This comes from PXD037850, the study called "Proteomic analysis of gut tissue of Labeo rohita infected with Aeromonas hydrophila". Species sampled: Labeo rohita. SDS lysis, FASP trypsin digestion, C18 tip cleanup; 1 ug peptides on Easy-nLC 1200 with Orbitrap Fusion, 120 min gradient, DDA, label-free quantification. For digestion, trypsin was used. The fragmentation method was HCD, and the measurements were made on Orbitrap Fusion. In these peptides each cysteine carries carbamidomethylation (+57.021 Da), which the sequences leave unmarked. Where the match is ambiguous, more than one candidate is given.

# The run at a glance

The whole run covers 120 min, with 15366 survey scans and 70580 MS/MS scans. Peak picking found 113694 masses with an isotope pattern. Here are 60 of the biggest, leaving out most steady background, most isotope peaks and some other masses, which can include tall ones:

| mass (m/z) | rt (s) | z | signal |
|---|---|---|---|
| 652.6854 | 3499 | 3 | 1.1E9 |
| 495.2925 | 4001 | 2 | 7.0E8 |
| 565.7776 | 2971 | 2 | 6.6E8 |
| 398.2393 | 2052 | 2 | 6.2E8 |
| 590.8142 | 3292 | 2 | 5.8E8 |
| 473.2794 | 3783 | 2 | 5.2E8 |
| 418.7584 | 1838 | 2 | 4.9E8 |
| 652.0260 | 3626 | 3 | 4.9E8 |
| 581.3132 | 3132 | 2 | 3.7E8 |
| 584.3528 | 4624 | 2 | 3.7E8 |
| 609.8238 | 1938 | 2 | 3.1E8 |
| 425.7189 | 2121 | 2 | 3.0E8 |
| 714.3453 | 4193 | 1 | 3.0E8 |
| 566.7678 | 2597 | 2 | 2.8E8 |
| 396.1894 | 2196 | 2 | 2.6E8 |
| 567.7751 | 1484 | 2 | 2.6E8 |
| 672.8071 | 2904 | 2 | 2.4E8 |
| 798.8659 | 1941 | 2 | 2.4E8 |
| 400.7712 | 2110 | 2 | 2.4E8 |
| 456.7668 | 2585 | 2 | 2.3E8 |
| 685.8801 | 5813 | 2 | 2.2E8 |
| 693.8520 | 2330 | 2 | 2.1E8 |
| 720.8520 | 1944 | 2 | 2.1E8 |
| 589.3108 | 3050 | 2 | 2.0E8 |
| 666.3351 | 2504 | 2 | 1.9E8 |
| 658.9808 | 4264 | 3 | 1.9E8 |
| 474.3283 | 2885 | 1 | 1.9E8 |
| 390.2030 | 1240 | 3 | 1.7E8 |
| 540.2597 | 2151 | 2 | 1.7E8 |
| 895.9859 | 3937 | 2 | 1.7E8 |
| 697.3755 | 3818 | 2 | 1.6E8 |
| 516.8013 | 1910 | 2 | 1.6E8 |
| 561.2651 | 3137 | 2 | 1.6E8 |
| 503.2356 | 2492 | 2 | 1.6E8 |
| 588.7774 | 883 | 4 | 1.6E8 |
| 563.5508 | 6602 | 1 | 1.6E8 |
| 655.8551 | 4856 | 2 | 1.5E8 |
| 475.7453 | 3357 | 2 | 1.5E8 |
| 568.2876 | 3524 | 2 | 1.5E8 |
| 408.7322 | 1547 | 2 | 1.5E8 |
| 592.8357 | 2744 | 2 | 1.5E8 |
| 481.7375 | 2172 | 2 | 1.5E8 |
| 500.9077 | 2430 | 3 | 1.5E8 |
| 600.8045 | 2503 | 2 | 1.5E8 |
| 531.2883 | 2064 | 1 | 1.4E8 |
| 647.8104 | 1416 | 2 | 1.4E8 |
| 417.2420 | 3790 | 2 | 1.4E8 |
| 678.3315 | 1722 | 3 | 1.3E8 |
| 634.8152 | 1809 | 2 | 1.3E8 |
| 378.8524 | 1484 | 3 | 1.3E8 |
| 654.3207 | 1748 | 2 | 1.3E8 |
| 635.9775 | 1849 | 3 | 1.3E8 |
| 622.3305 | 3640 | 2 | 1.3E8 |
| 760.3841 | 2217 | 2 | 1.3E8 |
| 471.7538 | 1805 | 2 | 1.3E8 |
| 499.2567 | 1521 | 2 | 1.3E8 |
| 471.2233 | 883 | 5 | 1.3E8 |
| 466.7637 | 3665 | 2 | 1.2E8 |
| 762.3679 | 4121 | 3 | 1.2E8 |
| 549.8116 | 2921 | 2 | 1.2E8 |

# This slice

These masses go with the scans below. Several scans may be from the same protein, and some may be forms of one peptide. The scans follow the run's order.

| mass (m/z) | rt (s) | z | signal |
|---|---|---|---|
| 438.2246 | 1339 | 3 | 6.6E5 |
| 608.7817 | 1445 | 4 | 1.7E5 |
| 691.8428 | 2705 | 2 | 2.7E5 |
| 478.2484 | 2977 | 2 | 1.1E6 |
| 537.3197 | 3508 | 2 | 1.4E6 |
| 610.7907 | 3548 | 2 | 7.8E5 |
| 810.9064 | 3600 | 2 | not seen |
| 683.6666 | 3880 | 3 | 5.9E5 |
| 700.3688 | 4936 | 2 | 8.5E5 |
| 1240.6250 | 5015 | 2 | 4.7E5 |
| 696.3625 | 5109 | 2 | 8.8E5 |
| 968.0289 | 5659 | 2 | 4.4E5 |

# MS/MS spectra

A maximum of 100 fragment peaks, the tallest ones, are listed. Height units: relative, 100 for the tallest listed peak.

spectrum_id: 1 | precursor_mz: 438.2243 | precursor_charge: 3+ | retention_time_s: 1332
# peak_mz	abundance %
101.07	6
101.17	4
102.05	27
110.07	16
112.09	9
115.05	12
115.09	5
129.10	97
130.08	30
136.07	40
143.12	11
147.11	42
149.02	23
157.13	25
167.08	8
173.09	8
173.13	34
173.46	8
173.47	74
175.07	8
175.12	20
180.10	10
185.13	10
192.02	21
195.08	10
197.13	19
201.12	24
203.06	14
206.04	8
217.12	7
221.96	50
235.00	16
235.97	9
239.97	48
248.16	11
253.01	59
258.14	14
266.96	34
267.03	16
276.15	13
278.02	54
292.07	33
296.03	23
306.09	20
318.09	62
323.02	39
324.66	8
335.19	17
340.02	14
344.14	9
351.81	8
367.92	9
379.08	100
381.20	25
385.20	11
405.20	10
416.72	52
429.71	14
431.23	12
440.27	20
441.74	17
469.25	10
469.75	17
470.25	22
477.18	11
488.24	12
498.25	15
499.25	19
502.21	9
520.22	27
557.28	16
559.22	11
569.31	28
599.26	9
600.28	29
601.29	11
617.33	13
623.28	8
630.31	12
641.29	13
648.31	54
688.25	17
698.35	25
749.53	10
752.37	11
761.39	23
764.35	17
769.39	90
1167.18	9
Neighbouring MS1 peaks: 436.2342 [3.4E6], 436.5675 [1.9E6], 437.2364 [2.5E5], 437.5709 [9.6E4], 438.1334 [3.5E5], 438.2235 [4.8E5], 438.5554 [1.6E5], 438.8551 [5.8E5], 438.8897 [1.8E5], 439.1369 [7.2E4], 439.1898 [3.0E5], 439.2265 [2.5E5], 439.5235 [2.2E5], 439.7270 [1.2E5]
Sequence: LSDDIAEEHRK
Certainty: 90%
Alternatives: nothing close
Source protein: NAD(P)H dehydrogenase [quinone] 1 (H4Q32_001052, A0ABQ8MHA7)
Fragment matches:
mz,ion
147.11,y1
440.27,y3
569.31,y4
698.35,y5
769.39,y6
385.20,y6^2
441.74,y7^2
499.25,y8^2
600.28,y10^2
201.12,b2
129.10,y1-H2O
130.08,y1-NH3
276.15,y4-H2O^2
173.13,a2
318.09,int(SDD)
102.05,Imm-E
110.07,Imm-H
112.09,Imm-R-NH3

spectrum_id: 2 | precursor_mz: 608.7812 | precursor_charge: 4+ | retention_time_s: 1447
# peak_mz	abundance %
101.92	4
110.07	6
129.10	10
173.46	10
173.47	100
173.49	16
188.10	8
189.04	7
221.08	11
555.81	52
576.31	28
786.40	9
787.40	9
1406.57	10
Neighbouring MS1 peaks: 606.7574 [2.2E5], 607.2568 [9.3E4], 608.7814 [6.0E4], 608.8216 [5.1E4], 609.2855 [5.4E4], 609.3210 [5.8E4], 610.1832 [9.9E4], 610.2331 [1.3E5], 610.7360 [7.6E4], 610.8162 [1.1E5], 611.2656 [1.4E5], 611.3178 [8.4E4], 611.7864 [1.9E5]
Sequence: unidentified

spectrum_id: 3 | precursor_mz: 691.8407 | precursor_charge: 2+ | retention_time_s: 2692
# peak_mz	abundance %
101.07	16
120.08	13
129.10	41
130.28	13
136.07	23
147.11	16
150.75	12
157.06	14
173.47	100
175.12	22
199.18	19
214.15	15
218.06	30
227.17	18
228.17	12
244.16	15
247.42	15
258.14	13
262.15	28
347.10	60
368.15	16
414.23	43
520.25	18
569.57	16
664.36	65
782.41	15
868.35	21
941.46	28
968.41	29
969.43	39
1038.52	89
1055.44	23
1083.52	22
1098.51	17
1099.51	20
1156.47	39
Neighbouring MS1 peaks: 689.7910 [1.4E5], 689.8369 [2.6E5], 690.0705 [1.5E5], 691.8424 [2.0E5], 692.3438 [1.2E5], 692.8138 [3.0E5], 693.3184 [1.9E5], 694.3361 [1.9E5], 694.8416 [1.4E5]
Sequence: no reliable match

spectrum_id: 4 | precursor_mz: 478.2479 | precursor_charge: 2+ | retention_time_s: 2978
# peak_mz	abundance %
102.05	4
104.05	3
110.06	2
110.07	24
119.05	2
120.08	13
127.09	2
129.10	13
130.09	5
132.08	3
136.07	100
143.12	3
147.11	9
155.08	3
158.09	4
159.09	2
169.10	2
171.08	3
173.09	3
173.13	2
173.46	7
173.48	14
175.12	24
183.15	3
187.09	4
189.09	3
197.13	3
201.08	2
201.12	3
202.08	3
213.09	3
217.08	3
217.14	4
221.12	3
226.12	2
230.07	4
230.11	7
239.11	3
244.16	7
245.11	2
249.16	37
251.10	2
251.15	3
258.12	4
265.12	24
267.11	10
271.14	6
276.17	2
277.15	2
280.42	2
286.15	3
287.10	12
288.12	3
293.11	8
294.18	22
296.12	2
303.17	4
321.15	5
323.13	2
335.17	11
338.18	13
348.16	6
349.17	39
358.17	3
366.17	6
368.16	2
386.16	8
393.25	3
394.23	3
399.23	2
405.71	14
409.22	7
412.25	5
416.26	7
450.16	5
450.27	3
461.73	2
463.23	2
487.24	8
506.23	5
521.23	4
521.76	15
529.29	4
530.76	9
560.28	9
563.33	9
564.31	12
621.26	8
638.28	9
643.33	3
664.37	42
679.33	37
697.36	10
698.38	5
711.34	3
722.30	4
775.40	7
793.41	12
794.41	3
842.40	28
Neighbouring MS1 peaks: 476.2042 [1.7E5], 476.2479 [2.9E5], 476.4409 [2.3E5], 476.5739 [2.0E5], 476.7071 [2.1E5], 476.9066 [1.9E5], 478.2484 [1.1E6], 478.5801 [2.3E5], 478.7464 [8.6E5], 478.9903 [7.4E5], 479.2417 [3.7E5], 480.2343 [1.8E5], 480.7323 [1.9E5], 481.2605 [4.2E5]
Sequence: LYDNGVFK
Certainty: 99%
Alternatives: nothing close
Source protein: NAD(P)H dehydrogenase [quinone] 1 (H4Q32_001052, A0ABQ8MHA7)
Fragment matches:
mz,ion
147.11,y1
294.18,y2
393.25,y3
450.27,y4
564.31,y5
679.33,y6
842.40,y7
277.15,b2
129.10,y1-H2O
130.09,y1-NH3
276.17,y2-H2O
249.16,a2
271.14,int(NGV)
287.10,int(DNG)
386.16,int(DNGV)
450.16,int(YDNG)
120.08,Imm-F
136.07,Imm-Y
Apparently also in the isolation window: HEVPPHIYSITDNAYR/4 at m/z 478.74, with y1 175.12, b2 267.11, y2 338.18, b3 366.17, y3 409.22, b4 463.23, b5 560.28, y5 638.28

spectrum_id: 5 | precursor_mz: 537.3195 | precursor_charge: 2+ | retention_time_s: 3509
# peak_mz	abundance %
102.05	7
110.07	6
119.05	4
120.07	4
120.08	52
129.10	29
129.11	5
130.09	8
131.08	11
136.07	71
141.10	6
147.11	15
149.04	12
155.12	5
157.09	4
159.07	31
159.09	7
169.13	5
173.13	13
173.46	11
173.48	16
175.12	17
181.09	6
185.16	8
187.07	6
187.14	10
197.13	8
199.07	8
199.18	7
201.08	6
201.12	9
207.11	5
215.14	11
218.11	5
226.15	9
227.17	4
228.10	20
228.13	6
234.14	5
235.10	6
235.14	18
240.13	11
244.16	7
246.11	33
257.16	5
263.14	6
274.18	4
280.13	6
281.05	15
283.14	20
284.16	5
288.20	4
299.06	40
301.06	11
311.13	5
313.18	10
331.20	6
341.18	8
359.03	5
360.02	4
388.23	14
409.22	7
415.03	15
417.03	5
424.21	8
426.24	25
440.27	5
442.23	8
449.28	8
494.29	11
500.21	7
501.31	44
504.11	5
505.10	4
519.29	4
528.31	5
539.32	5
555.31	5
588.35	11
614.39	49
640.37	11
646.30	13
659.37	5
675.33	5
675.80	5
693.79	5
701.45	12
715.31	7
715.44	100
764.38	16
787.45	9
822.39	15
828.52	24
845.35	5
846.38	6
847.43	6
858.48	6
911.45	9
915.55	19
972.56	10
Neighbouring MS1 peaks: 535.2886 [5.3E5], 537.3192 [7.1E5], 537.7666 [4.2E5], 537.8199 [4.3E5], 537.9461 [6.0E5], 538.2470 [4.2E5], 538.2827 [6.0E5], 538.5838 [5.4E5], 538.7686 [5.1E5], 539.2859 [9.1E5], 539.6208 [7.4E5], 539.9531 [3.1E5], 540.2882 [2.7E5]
Sequence: TGSLTIINVR
Certainty: 99%
Alternatives: nothing close
Source protein: Carcinoembryonic antigen-related cell adhesion molecule 1 (H4Q32_026955, A0ABQ8L6U9)
Fragment matches:
mz,ion
175.12,y1
274.18,y2
388.23,y3
501.31,y4
614.39,y5
715.44,y6
828.52,y7
915.55,y8
159.07,b2
246.11,b3
257.16,y2-NH3
449.28,y8-H2O^2
228.10,b3-H2O
341.18,b4-H2O
442.23,b5-H2O
555.31,b6-H2O
131.08,a2
218.11,a3
528.31,precursor-H2O^2

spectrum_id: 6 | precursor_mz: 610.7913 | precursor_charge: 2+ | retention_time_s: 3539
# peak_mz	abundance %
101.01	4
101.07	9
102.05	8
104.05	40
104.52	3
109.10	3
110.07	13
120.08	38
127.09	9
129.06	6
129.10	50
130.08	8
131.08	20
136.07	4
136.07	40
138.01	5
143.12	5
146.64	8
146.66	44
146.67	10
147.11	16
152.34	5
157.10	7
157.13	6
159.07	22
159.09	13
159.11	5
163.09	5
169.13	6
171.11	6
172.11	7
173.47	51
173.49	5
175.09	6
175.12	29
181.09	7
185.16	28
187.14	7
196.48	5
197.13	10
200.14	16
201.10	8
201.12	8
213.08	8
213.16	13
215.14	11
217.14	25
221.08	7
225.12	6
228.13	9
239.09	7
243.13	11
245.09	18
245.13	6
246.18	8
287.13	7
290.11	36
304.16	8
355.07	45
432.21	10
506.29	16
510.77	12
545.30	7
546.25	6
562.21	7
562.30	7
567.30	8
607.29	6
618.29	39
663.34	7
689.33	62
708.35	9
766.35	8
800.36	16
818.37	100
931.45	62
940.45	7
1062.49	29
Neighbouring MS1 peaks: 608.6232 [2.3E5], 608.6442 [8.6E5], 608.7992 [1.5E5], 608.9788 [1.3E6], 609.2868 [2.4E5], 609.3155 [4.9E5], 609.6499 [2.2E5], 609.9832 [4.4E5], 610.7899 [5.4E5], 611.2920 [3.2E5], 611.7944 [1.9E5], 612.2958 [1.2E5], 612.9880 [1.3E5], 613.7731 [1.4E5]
Sequence: SAMLEAWQER
Certainty: 99%
Alternatives: nothing close
Source protein: NAD(P)H dehydrogenase [quinone] 1 (H4Q32_001052, A0ABQ8MHA7)
Fragment matches:
mz,ion
175.12,y1
304.16,y2
618.29,y4
689.33,y5
818.37,y6
931.45,y7
1062.49,y8
159.07,b2
290.11,b3
287.13,y2-NH3
800.36,y6-H2O
131.08,a2
101.07,Imm-Q
102.05,Imm-E
104.05,Imm-M
159.09,Imm-W

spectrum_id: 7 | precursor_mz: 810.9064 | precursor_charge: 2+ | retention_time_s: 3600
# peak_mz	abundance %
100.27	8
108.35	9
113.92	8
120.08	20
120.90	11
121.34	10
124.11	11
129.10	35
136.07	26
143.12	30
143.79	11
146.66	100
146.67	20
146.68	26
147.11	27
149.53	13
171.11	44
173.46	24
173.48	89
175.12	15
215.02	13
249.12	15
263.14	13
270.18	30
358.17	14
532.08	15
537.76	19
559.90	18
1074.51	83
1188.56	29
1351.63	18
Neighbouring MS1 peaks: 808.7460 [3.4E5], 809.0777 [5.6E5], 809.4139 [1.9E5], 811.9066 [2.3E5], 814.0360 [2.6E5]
Sequence: AVVYNPASQADWTAK
Certainty: 90%
Alternatives: nothing close
Source protein: Myosin-10 (H4Q32_011757, A0ABQ8MKP1)
Fragment matches:
mz,ion
147.11,y1
1074.51,y10
537.76,y10^2
1188.56,y11
1351.63,y12
171.11,b2
270.18,b3
129.10,y1-H2O
143.12,a2
358.17,int(ASQA)
136.07,Imm-Y

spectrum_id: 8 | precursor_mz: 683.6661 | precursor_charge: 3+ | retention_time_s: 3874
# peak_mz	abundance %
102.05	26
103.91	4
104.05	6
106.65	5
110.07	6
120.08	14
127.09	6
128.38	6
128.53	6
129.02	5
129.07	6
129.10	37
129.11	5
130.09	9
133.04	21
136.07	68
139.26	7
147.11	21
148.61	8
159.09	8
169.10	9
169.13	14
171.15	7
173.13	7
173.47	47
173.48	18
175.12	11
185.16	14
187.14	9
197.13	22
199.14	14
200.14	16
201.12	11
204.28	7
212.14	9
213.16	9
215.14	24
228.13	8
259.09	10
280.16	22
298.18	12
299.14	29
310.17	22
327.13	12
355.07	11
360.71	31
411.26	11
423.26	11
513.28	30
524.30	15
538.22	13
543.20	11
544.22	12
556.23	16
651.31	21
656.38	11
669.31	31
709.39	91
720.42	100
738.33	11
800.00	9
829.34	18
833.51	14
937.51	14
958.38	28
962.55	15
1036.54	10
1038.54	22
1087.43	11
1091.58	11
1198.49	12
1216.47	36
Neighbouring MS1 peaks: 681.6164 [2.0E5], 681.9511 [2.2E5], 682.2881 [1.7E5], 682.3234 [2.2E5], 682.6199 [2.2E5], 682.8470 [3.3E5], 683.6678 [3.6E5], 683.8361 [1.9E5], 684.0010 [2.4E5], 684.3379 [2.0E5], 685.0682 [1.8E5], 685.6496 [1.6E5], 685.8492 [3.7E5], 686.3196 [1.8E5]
Sequence: TTHDTLCEEELPVTIYK
Certainty: 99%
Alternatives: nothing close
Source protein: Vascular cell adhesion protein 1 (H4Q32_009832, A0ABQ8MTB4)
Fragment matches:
mz,ion
147.11,y1
310.17,y2
423.26,y3
524.30,y4
720.42,y6
360.71,y6^2
833.51,y7
962.55,y8
1091.58,y9
556.23,b5
669.31,b6
829.34,b7
958.38,b8
1087.43,b9
544.22,b9^2
1216.47,b10
129.10,y1-H2O
130.09,y1-NH3
538.22,b5-H2O
651.31,b6-H2O
169.13,int(PV-CO)
173.13,int(VT-CO)
187.14,int(TL-CO)
197.13,int(PV)
201.12,int(VT)
215.14,int(TL)
259.09,int(EE)
280.16,int(PVT-H2O)
298.18,int(PVT)
411.26,int(LPVT)
102.05,Imm-E
110.07,Imm-H
133.04,Imm-C(cam)
136.07,Imm-Y

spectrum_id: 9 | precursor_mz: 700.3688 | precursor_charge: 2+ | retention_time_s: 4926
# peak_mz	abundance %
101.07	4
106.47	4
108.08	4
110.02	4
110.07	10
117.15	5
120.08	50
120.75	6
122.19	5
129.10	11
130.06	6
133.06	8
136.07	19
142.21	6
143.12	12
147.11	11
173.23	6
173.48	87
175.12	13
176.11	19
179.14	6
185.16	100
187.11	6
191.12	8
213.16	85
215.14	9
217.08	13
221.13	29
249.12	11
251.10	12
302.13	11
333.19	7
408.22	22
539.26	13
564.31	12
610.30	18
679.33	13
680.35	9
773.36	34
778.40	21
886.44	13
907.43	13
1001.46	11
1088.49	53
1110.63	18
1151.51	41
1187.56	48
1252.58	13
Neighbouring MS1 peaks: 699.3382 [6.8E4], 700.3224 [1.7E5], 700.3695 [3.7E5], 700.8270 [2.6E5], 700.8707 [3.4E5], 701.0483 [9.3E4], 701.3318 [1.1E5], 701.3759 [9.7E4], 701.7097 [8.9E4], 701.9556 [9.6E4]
Sequence: VLVSDLYAMNFK
Certainty: 99%
Alternatives: nothing close
Source protein: NAD(P)H dehydrogenase [quinone] 1 (H4Q32_001052, A0ABQ8MHA7)
Fragment matches:
mz,ion
147.11,y1
408.22,y3
539.26,y4
610.30,y5
773.36,y6
886.44,y7
1001.46,y8
1088.49,y9
1187.56,y10
213.16,b2
129.10,y1-H2O
185.16,a2
187.11,int(VS)
302.13,int(VSD)
120.08,Imm-F
136.07,Imm-Y
Apparently also in the isolation window: FTDEEVDELFR/2 at m/z 700.32, with y1 175.12, b2 249.12, y4 564.31, y5 679.33, y6 778.40, y9 1151.51

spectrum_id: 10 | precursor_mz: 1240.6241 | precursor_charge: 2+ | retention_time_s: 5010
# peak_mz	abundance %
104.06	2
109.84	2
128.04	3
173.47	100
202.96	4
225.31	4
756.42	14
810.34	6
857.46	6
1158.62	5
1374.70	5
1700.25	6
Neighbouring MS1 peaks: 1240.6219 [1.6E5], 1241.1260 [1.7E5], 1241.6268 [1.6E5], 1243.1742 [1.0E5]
Sequence: GETLLDQTTFTDTSITPVNEVAK
Certainty: 60%
Alternatives: none of these (prob. 40%)
Source protein: Vascular cell adhesion protein 1 (H4Q32_009832, A0ABQ8MTB4), if the peptide is right
Fragment matches:
mz,ion
756.42,y7
857.46,y8
1158.62,y11
1374.70,y13

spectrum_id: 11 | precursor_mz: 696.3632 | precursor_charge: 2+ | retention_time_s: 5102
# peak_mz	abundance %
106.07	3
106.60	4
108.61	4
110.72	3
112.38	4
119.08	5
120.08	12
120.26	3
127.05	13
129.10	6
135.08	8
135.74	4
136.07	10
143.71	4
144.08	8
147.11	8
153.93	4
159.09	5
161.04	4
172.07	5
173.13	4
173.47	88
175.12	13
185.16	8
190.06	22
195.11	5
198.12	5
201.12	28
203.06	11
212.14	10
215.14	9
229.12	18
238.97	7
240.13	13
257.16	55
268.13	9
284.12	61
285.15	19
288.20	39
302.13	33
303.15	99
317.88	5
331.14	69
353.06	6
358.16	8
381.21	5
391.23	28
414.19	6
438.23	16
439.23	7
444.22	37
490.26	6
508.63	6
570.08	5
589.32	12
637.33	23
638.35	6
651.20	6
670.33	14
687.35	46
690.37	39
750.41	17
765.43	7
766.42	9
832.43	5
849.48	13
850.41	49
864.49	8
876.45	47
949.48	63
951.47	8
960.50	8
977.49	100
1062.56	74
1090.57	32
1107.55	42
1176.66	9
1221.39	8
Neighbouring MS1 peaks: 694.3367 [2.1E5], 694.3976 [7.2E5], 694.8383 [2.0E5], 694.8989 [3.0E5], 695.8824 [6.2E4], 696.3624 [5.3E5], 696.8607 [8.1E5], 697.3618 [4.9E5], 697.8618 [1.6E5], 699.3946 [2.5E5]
Sequence: DSVITWTVSDLR
Certainty: 99%
Alternatives: nothing close
Source protein: Vascular cell adhesion protein 1 (H4Q32_009832, A0ABQ8MTB4)
Fragment matches:
mz,ion
175.12,y1
288.20,y2
589.32,y5
690.37,y6
876.45,y7
977.49,y8
1090.57,y9
203.06,b2
302.13,b3
284.12,b3-H2O
687.35,precursor-H2O^2
159.09,Imm-W

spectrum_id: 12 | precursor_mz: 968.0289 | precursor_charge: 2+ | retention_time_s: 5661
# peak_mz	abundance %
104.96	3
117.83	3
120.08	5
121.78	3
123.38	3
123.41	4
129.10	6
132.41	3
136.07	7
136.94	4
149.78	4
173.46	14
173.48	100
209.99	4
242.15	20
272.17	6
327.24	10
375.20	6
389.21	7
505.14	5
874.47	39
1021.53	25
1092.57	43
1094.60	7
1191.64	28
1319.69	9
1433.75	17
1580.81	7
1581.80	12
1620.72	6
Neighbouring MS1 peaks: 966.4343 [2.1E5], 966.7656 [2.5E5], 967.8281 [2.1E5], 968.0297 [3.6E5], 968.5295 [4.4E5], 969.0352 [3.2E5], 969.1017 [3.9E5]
Sequence: LGAIFNQVAFPLQYTPR
Certainty: 99%
Alternatives: nothing close
Source protein: Splicing factor 3B subunit 3 (ROHU_026405, A0A498MBG5)
Fragment matches:
mz,ion
272.17,y2
874.47,y7
1021.53,y8
1092.57,y9
1191.64,y10
1319.69,y11
1433.75,y12
1580.81,y13
242.15,b3
389.21,int(GAIF)
120.08,Imm-F
136.07,Imm-Y
1581.80,y13 iso1

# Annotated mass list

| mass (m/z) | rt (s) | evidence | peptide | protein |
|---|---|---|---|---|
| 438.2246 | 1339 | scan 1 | LSDDIAEEHRK | NAD(P)H dehydrogenase [quinone] 1 (A0ABQ8MHA7) |
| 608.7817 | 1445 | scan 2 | unknown | - |
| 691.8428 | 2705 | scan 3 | unknown | - |
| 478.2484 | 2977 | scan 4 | LYDNGVFK | NAD(P)H dehydrogenase [quinone] 1 (A0ABQ8MHA7) |
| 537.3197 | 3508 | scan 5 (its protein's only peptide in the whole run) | TGSLTIINVR | Carcinoembryonic antigen-related cell adhesion molecule 1 (A0ABQ8L6U9) (rests on one peptide) |
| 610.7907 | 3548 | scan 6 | SAMLEAWQER | NAD(P)H dehydrogenase [quinone] 1 (A0ABQ8MHA7) |
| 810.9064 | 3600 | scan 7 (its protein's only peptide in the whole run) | AVVYNPASQADWTAK | Myosin-10 (A0ABQ8MKP1) (rests on one peptide) |
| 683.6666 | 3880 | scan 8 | TTHDTLCEEELPVTIYK | Vascular cell adhesion protein 1 (A0ABQ8MTB4) |
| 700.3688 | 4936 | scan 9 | VLVSDLYAMNFK | NAD(P)H dehydrogenase [quinone] 1 (A0ABQ8MHA7) |
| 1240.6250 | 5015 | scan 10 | GETLLDQTTFTDTSITPVNEVAK (uncertain) | Vascular cell adhesion protein 1 (A0ABQ8MTB4), if the peptide is right |
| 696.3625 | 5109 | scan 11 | DSVITWTVSDLR | Vascular cell adhesion protein 1 (A0ABQ8MTB4) |
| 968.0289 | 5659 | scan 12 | LGAIFNQVAFPLQYTPR | Splicing factor 3B subunit 3 (A0A498MBG5) |

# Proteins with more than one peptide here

- Scans 1, 4, 6 and 9: 4 peptides of NAD(P)H dehydrogenase [quinone] 1 (H4Q32_001052, A0ABQ8MHA7). These scans cover residues 69-80, 113-123, 164-171 and 234-243 of its 305 residues.
- Scans 8 and 11: 2 peptides of Vascular cell adhesion protein 1 (H4Q32_009832, A0ABQ8MTB4). These scans cover residues 68-79 and 93-109 of its 650 residues. Scan 10 may belong here too.